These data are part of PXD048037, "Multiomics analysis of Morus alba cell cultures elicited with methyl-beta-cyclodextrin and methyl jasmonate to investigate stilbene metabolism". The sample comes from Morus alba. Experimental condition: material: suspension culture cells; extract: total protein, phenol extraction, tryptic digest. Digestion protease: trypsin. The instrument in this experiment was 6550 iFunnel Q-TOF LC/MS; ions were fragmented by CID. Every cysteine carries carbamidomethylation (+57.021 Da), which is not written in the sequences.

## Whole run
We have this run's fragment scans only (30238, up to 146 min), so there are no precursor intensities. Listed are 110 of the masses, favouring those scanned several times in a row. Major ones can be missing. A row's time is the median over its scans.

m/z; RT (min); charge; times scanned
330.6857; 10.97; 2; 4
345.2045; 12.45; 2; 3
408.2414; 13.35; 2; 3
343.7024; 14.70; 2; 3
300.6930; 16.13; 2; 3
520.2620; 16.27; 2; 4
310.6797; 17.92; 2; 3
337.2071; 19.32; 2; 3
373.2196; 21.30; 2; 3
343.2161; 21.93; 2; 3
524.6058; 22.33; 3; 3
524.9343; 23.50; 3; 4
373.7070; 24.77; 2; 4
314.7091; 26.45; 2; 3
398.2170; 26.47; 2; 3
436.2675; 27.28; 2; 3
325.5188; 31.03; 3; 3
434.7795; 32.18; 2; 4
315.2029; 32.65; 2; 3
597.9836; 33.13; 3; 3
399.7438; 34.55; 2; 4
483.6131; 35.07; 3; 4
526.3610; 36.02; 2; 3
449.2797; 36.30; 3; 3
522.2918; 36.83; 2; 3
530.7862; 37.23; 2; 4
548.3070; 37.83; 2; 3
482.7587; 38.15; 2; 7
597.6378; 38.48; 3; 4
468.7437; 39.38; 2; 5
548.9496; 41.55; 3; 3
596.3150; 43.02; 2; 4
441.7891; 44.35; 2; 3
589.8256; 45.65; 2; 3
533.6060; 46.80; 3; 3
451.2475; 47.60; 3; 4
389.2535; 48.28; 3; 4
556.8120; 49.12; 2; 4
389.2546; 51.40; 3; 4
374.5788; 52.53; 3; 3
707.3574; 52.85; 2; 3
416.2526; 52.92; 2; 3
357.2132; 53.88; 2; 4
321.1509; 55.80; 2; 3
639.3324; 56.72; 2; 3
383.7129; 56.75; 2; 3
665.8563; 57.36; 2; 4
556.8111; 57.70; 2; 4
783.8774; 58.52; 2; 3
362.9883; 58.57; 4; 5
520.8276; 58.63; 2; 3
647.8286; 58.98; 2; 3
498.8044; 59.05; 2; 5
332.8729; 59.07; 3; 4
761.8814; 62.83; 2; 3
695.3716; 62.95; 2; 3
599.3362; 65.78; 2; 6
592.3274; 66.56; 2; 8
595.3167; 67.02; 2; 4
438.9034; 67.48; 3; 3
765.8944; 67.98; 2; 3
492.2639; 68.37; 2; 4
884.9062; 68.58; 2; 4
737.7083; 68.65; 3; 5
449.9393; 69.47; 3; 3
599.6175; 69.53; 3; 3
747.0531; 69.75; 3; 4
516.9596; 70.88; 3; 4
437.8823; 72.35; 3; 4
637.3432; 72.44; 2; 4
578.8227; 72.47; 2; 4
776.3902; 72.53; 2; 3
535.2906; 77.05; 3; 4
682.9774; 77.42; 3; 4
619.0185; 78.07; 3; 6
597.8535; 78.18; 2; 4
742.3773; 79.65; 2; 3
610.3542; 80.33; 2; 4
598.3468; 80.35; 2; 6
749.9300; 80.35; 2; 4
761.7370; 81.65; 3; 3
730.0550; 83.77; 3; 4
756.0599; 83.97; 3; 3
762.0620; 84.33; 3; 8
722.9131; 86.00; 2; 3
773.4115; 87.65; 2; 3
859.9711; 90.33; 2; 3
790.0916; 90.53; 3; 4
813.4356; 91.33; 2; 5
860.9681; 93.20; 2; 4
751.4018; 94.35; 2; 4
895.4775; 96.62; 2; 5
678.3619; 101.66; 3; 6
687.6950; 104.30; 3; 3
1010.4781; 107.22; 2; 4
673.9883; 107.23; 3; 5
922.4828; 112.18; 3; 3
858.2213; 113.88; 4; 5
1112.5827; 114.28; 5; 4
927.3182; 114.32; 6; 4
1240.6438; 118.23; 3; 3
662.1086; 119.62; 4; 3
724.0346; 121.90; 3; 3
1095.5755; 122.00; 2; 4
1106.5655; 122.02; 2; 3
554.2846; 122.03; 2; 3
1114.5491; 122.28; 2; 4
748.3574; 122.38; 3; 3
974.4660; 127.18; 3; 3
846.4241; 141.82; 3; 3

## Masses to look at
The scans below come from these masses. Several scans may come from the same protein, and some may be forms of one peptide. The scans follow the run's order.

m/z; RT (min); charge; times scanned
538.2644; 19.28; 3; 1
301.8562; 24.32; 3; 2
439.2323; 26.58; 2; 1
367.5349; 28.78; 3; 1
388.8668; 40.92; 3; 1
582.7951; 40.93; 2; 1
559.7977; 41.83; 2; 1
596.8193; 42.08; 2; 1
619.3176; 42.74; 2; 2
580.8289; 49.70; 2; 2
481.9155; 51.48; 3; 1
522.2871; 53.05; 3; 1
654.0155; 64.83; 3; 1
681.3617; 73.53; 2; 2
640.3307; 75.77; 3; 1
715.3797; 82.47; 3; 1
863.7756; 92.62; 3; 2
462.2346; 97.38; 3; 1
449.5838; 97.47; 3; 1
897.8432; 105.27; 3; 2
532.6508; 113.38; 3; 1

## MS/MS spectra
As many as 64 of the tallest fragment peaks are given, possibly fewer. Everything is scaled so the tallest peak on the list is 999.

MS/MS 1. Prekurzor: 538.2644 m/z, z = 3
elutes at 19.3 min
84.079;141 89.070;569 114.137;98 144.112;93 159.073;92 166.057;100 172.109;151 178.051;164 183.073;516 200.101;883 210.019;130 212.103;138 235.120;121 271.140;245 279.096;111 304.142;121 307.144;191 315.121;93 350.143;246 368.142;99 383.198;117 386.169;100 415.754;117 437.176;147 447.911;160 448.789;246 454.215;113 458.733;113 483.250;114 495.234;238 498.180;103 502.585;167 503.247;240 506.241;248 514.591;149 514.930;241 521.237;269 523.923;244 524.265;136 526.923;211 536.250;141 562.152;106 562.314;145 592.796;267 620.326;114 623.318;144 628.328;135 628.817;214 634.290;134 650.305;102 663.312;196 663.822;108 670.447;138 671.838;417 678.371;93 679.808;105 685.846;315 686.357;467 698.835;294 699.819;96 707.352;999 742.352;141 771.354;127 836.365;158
Labelled peaks: y2 +CK 307.14; y6 634.29; y7 +H 771.35; y9(2+) +EK(carb) 536.25; y10(2+) +L 592.80; y12(2+) +SA 671.84; y13(2+) +A 707.35; y14(3+) +Q 514.59; b2 +AQ 200.10; b3 +A 271.14; y12-NH3(2+) 663.31; y13-NH3(2+) 698.84; b2-NH3 183.07; a2 172.11; Imm-K-NH3 84.08; y14(3+) isotope 514.93
First choice: AQASALEK(carb)HAAANCK (85%)

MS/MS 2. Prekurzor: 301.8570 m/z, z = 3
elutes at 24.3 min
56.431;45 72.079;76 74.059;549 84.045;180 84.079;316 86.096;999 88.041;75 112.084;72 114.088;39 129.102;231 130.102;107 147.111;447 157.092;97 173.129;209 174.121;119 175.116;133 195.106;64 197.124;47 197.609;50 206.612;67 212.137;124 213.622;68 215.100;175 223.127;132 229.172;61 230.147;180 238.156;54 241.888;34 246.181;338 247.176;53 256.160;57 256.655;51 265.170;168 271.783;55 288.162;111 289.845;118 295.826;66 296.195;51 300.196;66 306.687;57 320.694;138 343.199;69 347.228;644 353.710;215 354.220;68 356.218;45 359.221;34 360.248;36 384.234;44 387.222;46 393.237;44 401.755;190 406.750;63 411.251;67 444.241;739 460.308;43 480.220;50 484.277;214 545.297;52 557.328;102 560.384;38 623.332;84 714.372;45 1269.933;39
Labelled peaks: y1 +K 147.11; y1(2+) 74.06; y2 +V 246.18; y3 +T 347.23; y3(2+) 174.12; y4 +I 460.31; y7(2+) +KVD 401.76; b2 +TK 230.15; b4 +VD 444.24; b5 +I 557.33; y1-H2O 129.10; y7-NH3(2+) 393.24; b2-H2O 212.14; b4-H2O(2+) 213.62; int(VD) 215.10; Imm-V 72.08; Imm-K-NH3 84.08; Imm-L/I 86.10
First choice: TKVDITVK (99%)

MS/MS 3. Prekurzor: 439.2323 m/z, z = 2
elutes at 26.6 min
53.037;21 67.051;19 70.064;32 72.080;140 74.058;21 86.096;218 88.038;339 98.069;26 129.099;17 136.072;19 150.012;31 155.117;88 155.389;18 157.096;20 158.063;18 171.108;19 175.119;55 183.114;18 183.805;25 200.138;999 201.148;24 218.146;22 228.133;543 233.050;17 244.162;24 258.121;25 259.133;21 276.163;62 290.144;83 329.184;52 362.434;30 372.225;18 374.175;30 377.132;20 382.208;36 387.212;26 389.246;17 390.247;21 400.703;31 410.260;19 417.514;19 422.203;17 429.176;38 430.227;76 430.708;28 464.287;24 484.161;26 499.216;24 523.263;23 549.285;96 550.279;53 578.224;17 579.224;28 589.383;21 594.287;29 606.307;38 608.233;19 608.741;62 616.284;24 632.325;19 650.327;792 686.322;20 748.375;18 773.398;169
Labelled peaks: y1 +R 175.12; y2 +T 276.16; y3 +L 389.25; y4 +C 549.29; y5 +T 650.33; y6(2+) +I 382.21; b2 +NI 228.13; b3 +T 329.18; y3-NH3 372.23; y5-H2O 632.33; b6-NH3 686.32; a2 200.14; precursor-H2O(2+) 430.23; Imm-L/I 86.10
First choice: NITCLTR (99%)

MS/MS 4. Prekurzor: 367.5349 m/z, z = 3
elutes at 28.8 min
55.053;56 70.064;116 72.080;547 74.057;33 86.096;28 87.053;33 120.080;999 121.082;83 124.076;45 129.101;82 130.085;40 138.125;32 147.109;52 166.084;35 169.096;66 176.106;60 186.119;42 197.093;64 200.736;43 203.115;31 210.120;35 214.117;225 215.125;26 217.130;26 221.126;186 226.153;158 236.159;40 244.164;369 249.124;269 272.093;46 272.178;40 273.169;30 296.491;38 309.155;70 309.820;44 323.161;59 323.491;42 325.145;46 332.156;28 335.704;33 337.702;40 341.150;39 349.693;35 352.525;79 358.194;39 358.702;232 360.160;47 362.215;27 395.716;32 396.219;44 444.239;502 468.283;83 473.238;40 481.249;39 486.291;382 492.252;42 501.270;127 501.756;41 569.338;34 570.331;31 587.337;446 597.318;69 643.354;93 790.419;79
Labelled peaks: y4(2+) 236.16; y6 +GD 643.35; y7 +F 790.42; y7(2+) 395.72; y8(2+) +P 444.24; y9(2+) +N 501.27; b2 +VN 214.12; y9-H2O(2+) 492.25; b2-NH3 197.09; int(KP) 226.15; Imm-P 70.06; Imm-V 72.08; Imm-F 120.08; Imm-F isotope 121.08
First choice: VNPFGDAKPR (95%)

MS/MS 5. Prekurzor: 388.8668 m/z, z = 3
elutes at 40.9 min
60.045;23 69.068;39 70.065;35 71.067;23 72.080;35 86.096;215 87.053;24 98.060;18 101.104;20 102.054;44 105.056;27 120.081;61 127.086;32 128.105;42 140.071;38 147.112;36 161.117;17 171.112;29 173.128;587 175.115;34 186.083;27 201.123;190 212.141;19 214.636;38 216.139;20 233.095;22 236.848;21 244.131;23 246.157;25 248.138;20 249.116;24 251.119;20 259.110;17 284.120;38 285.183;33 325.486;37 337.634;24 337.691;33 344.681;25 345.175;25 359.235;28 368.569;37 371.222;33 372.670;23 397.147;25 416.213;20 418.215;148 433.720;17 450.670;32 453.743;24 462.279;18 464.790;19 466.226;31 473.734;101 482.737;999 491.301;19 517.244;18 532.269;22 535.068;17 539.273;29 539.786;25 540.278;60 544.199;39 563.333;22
Labelled peaks: y3(2+) +RPR 214.64; y5(2+) +ME 344.68; y6(2+) +F 418.22; y7(2+) +E 482.74; y8(2+) +I 539.27; b2 +SI 201.12; y7-H2O(2+) 473.73; a1 60.05; a2 173.13; Imm-P 70.07; Imm-L/I 86.10; Imm-E 102.05; Imm-F 120.08
First choice: SIEFMERPR (90%)

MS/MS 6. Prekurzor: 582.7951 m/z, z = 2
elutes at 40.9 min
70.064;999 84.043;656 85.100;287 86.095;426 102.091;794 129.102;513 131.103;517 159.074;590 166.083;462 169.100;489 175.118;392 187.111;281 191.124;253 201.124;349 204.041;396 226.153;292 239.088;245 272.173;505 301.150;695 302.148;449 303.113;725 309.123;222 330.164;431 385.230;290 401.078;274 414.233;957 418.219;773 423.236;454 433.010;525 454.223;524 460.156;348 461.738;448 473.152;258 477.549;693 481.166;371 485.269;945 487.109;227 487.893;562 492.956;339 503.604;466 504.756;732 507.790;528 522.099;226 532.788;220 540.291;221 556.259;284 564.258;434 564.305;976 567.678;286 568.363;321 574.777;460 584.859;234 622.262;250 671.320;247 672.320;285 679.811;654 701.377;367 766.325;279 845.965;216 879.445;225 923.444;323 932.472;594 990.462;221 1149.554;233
Labelled peaks: y1 +R 175.12; y2 +P 272.17; y6(2+) 418.22; b2 +SI 201.12; b3 +E 330.16; b8 990.46; y4-NH3 540.29; y5-NH3 671.32; Imm-P 70.06; Imm-E-H2O 84.04; Imm-L/I 86.10
First choice: SIEFMERPR (90%)

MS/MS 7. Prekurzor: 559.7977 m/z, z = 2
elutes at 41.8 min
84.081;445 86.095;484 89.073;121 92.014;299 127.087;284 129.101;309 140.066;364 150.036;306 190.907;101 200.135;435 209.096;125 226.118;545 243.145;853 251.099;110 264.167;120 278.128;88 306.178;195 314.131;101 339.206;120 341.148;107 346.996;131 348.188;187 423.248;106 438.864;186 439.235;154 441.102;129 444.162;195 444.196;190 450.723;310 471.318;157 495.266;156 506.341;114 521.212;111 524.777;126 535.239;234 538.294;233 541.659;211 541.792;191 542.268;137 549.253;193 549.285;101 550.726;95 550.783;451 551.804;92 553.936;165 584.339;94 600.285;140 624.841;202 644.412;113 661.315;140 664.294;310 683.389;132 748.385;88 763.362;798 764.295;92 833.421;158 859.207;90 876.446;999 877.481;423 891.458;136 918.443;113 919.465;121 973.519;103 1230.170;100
Labelled peaks: -
First choice: none found

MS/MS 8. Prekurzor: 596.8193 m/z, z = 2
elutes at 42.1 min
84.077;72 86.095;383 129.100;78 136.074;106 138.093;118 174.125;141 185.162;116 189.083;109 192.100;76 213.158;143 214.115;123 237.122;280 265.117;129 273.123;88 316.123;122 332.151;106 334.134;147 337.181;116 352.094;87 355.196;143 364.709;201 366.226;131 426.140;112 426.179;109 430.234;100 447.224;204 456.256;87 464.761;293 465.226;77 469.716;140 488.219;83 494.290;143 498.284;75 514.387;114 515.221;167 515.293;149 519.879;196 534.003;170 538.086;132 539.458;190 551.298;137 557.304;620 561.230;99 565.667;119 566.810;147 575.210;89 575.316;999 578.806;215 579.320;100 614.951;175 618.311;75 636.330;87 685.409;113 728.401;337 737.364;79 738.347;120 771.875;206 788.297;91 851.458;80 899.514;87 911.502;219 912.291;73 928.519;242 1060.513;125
Labelled peaks: -
First choice: no reliable match

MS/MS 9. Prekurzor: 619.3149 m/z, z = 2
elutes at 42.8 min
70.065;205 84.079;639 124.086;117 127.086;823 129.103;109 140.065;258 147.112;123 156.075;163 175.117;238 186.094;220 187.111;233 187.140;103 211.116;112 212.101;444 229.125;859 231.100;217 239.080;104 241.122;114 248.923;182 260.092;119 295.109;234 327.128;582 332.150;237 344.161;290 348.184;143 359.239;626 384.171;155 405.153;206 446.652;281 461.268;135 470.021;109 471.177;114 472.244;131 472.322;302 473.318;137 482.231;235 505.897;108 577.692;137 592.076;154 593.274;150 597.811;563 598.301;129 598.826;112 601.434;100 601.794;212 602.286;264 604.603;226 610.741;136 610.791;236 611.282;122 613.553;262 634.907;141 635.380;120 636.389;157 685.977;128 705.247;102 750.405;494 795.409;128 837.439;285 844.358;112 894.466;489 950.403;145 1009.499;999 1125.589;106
Labelled peaks: y1 +R 175.12; y3 +AL 359.24; y4 +I 472.32; y5 +Y 635.38; y6 +D 750.41; y7 +S 837.44; y8 +G 894.47; y9 +D 1009.50; b2 +GK(carb) 229.13; b3 +D 344.16; b9 950.40; b2-H2O 211.12; b2-NH3 212.10; b3-NH3 327.13; b5-NH3 471.18; precursor-NH3(2+) 610.79; int(YIAL) 461.27
First choice: GK(carb)DGSDYIALR (85%)

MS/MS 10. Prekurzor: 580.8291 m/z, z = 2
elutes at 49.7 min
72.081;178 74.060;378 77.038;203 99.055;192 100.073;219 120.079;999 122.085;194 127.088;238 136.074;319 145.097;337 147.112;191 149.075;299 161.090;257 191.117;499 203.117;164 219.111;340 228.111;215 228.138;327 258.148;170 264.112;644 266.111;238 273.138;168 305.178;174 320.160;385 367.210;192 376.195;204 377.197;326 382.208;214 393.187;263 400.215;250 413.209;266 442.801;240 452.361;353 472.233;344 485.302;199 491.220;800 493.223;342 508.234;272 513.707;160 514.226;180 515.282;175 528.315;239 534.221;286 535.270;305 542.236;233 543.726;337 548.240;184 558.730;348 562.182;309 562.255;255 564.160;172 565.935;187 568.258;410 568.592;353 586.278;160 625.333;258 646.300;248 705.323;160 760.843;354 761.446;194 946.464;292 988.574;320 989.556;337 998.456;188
Labelled peaks: y1 +K 147.11; y3 +AS 305.18; y5 +TE 535.27; y7 +LL 761.45; y10 +GGL 988.57; b5 400.22; b5-H2O 382.21; a1 74.06; a2 145.10
First choice: TAGGLLLTEASK (90%)

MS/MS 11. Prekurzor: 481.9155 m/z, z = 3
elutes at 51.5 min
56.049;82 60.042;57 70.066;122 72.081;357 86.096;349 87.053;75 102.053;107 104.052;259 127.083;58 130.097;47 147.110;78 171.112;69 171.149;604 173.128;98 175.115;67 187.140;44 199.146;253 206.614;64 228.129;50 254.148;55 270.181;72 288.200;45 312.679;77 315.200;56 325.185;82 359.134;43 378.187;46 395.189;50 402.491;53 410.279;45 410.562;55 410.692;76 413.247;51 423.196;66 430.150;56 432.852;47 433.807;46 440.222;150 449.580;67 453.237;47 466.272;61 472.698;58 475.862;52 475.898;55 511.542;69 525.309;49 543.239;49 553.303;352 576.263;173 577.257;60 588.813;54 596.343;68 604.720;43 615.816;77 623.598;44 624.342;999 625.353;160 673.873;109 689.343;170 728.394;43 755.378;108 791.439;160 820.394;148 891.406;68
Labelled peaks: y1 +K 147.11; y5 576.26; y6 +L 689.34; y7 +M 820.39; y7(2+) 410.69; y8 +A 891.41; b4 440.22; b5 +L 553.30; b6 +A 624.34; b6(2+) 312.68; b7 +M 755.38; b7(2+) 378.19; b4-NH3 423.20; a5 525.31; a6 596.34; precursor-H2O(3+) 475.90; int(NDAE) 430.15; Imm-P 70.07; Imm-L/I 86.10; Imm-N 87.05; Imm-E 102.05; Imm-M 104.05
First choice: DRPALAMLNDAEK (90%)

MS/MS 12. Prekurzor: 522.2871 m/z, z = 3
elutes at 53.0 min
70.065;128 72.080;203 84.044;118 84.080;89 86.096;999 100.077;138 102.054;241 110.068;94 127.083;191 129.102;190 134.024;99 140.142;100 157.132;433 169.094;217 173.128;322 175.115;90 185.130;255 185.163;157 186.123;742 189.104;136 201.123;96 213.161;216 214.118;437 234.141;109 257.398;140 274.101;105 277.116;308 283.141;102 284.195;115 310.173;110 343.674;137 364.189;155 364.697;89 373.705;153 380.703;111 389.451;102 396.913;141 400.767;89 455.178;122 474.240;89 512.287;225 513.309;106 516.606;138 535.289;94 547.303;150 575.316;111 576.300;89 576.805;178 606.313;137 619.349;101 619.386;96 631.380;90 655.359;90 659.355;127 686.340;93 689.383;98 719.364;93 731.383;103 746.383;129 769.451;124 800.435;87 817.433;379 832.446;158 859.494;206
Labelled peaks: y5 547.30; y7(2+) +QA 373.71; y8 +A 817.43; y10(2+) +YK(carb) 576.30; b2 +NV 214.12; b8(2+) 474.24; y1-H2O 129.10; y7-H2O(2+) 364.70; b3-H2O 283.14; a2 186.12; precursor-NH3(3+) 516.61; Imm-V 72.08; Imm-E-H2O 84.04; Imm-K-NH3 84.08; Imm-L/I 86.10; Imm-E 102.05
First choice: NVSIYK(carb)AQASALEK (40%)

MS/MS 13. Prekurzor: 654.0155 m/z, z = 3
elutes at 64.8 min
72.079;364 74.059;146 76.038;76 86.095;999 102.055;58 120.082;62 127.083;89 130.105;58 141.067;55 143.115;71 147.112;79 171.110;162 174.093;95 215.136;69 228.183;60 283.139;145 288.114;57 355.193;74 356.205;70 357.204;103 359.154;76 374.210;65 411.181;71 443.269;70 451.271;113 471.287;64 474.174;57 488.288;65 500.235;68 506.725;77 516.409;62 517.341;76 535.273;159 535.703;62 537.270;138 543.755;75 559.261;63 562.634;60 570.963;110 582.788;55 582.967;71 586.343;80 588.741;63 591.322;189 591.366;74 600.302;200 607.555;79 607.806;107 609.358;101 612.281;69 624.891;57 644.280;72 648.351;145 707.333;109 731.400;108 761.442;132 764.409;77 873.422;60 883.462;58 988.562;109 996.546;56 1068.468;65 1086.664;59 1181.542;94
Labelled peaks: y1 +K 147.11; y5 535.27; y6 +L 648.35; y7 +L 761.44; y10 +GGL 988.56; b2 +VA 171.11; b5 +EAE 500.24; b11(2+) 543.76; b12(2+) +L 600.30; b10-NH3(2+) 506.73; a2 143.12; Imm-V 72.08; Imm-T 74.06; Imm-L/I 86.10; Imm-E 102.06
First choice: VAEAEEK(carb)TAGGLLLTEASK (35%)

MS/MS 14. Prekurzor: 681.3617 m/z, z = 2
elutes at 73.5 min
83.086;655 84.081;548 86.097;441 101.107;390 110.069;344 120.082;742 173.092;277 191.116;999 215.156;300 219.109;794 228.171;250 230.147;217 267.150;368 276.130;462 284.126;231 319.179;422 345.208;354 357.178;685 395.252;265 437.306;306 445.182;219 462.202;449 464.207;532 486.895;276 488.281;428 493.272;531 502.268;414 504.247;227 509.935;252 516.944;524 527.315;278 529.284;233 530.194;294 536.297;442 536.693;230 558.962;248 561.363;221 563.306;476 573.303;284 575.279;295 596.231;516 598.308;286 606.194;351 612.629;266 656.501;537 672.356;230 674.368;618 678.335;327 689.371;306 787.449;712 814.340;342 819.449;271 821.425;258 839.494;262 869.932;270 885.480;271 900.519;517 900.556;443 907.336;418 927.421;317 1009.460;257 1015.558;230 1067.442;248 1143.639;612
Labelled peaks: y3 +PTK 345.21; y6 +LTD 674.37; y7 +I 787.45; y8 +L 900.56; y9 +D 1015.56; y11 +GA 1143.64; b2 +AF 219.11; b3 +G 276.13; b5 +AD 462.20; b6 +L 575.28; y2-H2O 230.15; y11-H2O(2+) 563.31; a2 191.12; precursor-H2O(2+) 672.36; Imm-K-NH3 84.08; Imm-L/I 86.10; Imm-K 101.11; Imm-F 120.08
First choice: AFGADLILTDPTK (90%)

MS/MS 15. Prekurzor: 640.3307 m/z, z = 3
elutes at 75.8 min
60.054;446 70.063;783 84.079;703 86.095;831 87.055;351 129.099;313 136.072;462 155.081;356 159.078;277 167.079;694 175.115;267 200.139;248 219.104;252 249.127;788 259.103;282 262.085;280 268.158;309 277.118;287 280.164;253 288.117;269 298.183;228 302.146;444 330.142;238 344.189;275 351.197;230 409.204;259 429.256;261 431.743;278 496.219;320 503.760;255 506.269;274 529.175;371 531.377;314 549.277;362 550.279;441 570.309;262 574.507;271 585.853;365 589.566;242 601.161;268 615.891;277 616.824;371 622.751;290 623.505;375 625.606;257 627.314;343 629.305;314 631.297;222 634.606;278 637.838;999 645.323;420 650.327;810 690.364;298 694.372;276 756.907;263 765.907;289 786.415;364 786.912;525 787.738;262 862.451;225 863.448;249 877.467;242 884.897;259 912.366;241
Labelled peaks: y4 549.28; y5 +T 650.33; y7 +NI 877.47; y10(2+) +PEK(carb) 637.84; y11(2+) +I 694.37; y13(2+) +PS 786.42; b2 +EF 277.12; b6 645.32; y10-NH3(2+) 629.31; b2-H2O 259.10; b3-H2O 330.14; b6-H2O 627.31; a2 249.13; Imm-P 70.06; Imm-L/I 86.10; Imm-N 87.06; y13(2+) isotope 786.91
First choice: EFAPSIPEK(carb)NITCLTR (40%)

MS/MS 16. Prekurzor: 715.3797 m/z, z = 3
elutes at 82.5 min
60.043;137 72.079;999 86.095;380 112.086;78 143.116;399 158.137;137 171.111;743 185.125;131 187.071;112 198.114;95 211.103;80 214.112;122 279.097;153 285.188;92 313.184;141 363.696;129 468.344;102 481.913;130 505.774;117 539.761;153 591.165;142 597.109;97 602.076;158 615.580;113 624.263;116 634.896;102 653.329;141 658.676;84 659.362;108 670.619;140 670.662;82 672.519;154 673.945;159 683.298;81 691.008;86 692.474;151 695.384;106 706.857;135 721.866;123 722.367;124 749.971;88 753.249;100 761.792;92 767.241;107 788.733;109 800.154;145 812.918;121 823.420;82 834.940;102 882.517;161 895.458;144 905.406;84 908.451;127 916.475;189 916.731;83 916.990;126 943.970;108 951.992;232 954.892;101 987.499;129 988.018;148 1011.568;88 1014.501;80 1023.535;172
Labelled peaks: -
First choice: not identified

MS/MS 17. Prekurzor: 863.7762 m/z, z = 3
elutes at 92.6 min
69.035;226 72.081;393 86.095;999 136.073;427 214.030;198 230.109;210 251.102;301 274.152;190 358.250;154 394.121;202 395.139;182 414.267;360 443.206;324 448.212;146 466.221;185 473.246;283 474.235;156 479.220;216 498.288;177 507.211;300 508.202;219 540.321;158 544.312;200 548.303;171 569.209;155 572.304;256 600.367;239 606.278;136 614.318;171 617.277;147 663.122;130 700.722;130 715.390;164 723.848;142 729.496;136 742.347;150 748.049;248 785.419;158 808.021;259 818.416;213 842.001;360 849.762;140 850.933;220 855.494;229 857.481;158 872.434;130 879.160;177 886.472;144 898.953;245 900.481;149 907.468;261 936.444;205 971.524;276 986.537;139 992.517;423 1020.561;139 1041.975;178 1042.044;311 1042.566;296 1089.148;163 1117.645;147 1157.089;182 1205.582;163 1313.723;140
Labelled peaks: y5 614.32; y6 +K(carb) 785.42; y14(2+) 850.93; y15(2+) +L 907.47; y17(2+) +GI 992.52; y18(2+) +V 1042.04; b3 +YDD 394.12; b4 +I 507.21; b5 +V 606.28; y15-NH3(2+) 898.95; a2 251.10; Imm-V 72.08; Imm-L/I 86.10; Imm-Y 136.07
First choice: YDDIVGILETDDVKDLK(carb)PLNDR (20%); else YDDIVGILETDDVK(carb)DLKPLNDR (15%)
Localization is not certain.

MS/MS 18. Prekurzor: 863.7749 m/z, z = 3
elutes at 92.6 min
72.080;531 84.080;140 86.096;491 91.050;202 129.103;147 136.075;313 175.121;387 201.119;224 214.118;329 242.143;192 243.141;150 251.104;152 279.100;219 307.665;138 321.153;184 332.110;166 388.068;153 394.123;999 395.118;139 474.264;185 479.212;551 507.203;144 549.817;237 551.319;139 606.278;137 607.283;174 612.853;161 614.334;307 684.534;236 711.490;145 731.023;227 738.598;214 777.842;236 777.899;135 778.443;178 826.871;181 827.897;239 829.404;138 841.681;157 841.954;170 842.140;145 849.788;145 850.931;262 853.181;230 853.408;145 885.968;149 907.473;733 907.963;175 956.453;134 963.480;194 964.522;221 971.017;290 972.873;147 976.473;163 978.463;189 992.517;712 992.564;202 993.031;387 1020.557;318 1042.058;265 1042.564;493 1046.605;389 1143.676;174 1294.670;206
Labelled peaks: -
First choice: unknown

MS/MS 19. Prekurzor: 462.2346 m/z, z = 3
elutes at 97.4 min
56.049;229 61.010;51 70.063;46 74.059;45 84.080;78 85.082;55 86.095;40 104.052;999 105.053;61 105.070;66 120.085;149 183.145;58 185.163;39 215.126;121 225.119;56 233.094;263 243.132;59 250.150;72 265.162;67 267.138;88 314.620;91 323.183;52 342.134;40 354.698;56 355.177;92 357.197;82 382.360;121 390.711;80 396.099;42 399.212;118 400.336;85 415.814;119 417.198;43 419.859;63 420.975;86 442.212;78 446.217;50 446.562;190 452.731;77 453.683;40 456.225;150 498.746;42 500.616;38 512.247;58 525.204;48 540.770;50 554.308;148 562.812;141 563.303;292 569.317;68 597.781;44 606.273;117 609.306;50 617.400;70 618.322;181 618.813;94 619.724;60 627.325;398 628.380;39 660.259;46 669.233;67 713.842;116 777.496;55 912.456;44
Labelled peaks: -
First choice: no reliable match

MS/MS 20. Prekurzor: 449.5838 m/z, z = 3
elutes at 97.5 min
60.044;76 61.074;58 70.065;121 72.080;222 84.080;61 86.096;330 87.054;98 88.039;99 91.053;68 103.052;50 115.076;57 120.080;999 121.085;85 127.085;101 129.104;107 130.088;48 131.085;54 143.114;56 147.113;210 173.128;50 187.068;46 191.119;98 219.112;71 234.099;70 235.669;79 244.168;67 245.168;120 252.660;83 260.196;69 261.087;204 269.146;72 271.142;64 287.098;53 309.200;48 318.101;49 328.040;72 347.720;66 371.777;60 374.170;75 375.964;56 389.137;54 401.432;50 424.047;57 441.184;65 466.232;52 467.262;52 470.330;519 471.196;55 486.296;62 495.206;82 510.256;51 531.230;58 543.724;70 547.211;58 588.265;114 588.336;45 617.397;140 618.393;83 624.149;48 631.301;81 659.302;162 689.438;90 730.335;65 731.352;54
Labelled peaks: y1 +K 147.11; y2 +L 260.20; y4 +PL 470.33; y4(2+) 235.67; y5 +F 617.40; y5(2+) 309.20; b2 +ME 261.09; b3 +L 374.17; b5 +VD 588.27; b6 +A 659.30; b7 +A 730.34; y1-NH3 130.09; int(DA) 187.07; int(AF) 219.11; Imm-P 70.07; Imm-V 72.08; Imm-K-NH3 84.08; Imm-L/I 86.10; Imm-D 88.04; Imm-F 120.08; Imm-F isotope 121.09
First choice: MELVDAAFPLLK (99%)

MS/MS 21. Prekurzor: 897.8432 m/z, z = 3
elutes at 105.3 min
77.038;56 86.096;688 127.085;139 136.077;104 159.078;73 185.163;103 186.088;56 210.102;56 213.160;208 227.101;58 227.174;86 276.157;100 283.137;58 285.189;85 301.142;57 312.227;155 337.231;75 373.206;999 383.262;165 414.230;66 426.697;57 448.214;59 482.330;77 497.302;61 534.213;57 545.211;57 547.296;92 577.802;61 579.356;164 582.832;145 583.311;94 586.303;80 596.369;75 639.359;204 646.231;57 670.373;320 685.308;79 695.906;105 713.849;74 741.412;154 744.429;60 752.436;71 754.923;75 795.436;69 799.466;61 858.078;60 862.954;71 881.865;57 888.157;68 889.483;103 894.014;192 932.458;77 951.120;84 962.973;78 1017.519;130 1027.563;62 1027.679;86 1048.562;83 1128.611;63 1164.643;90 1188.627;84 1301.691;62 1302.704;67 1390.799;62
Labelled peaks: y2 +EK 276.16; y3 +P 373.21; y6 +PSI 670.37; y7 +A 741.41; y9 +EF 1017.52; y10 +K(carb) 1188.63; y11 +L 1301.69; y19(2+) 1048.56; b2 +VL 213.16; b3 +V 312.23; b5 +VA 482.33; b6 +N 596.37; b12 1164.64; b14 +LI 1390.80; y10-NH3(2+) 586.30; b6-NH3 579.36; b17-NH3(2+) 894.01; a2 185.16; int(AN) 186.09; int(PE) 227.10; int(LI) 227.17; int(ANP) 283.14; int(LK(carb)) 285.19; int(LVVA) 383.26; int(LK(carb)E) 414.23; int(K(carb)EF) 448.21; Imm-L/I 86.10; y11 isotope 1302.70
First choice: VLVVANPANTNALILK(carb)EFAPSIPEK (90%)

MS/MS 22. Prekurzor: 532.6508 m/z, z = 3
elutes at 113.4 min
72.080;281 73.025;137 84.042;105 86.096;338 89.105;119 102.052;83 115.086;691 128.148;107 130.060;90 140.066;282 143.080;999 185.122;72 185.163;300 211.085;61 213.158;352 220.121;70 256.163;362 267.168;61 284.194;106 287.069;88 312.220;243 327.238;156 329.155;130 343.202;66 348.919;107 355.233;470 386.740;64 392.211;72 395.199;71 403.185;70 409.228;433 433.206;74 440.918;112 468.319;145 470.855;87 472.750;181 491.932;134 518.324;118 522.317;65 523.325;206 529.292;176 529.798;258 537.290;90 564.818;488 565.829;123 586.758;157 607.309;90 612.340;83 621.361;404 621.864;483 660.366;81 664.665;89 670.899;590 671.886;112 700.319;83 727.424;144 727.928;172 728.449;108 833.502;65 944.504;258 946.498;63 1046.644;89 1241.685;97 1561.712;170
Labelled peaks: y3 +PHR 409.23; y4 +I 522.32; y6(2+) +LH 386.74; y8 +GD 944.50; y8(2+) 472.75; y9(2+) +L 529.29; y10(2+) +A 564.82; y11(2+) +L 621.36; y12(2+) +V 670.90; y13(2+) +L 727.42; b1 +(carb)-V 143.08; b2 +L 256.16; b3 +V 355.23; b4 +L 468.32; y3-NH3 392.21; a1 115.09; a3 327.24; int(LV-CO) 185.16; int(LV) 213.16; int(VLA) 284.19; Imm-V 72.08; Imm-L/I 86.10; y11(2+) isotope 621.86; y13(2+) isotope 727.93
First choice: (carb)-VLVLALGDLHIPHR (90%)

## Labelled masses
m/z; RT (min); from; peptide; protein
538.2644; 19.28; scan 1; AQASALEK(carb)HAAANCK; Malate dehydrogenase (W9RPQ1)
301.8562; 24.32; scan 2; TKVDITVK; 20 kDa chaperonin, chloroplastic (W9R4V1)
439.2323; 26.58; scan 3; NITCLTR; Malate dehydrogenase (W9RPQ1)
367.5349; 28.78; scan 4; VNPFGDAKPR; GDSL esterase/lipase (W9RCN6)
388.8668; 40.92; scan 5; SIEFMERPR; GDSL esterase/lipase (W9RCN6)
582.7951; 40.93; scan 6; SIEFMERPR; GDSL esterase/lipase (W9RCN6)
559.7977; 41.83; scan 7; unknown; -
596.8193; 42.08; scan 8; unknown; -
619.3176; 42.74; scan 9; GK(carb)DGSDYIALR; 20 kDa chaperonin, chloroplastic (W9R4V1)
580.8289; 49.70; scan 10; TAGGLLLTEASK; 20 kDa chaperonin, chloroplastic (W9R4V1)
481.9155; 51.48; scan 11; DRPALAMLNDAEK; Cysteine synthase (W9QLN4)
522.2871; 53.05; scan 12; NVSIYK(carb)AQASALEK (only a guess); Malate dehydrogenase (W9RPQ1), if the peptide is right
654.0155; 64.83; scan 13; VAEAEEK(carb)TAGGLLLTEASK (only a guess); 20 kDa chaperonin, chloroplastic (W9R4V1), if the peptide is right
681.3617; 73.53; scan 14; AFGADLILTDPTK; Cysteine synthase (W9QLN4)
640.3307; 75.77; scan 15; EFAPSIPEK(carb)NITCLTR (only a guess); Malate dehydrogenase (W9RPQ1), if the peptide is right
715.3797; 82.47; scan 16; unknown; -
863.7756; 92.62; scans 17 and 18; YDDIVGILETDDVKDLK(carb)PLNDR (only a guess); 20 kDa chaperonin, chloroplastic (W9R4V1), if the peptide is right
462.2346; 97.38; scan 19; unknown; -
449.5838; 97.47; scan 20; MELVDAAFPLLK; Malate dehydrogenase (W9RPQ1)
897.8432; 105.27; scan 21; VLVVANPANTNALILK(carb)EFAPSIPEK; Malate dehydrogenase (W9RPQ1)
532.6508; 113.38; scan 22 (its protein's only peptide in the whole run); (carb)-VLVLALGDLHIPHR; Vacuolar protein sorting-associated protein 29 (W9RTS2) (rests on one peptide)

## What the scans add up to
- Scans 1, 3, 20 and 21: 4 peptides of Malate dehydrogenase (L484_021433, W9RPQ1, Morus notabilis). These scans cover residues 57-68 and 113-159 of its 333 residues. Scans 12 and 15 may belong here too.
- Scans 2, 9 and 10: 3 peptides of 20 kDa chaperonin, chloroplastic (L484_004086, W9R4V1, Morus notabilis). These scans cover residues 113-120, 180-191 and 236-246 of its 255 residues. Scans 13 and 17 may belong here too.
- Scans 4, 5 and 6: 2 peptides of GDSL esterase/lipase (L484_027679, W9RCN6, Morus notabilis). These scans cover residues 291-300 and 421-429 of its 840 residues.
- Scans 11 and 14: 2 peptides of Cysteine synthase (L484_012393, W9QLN4, Morus notabilis). These scans cover residues 98-110 and 162-174 of its 372 residues.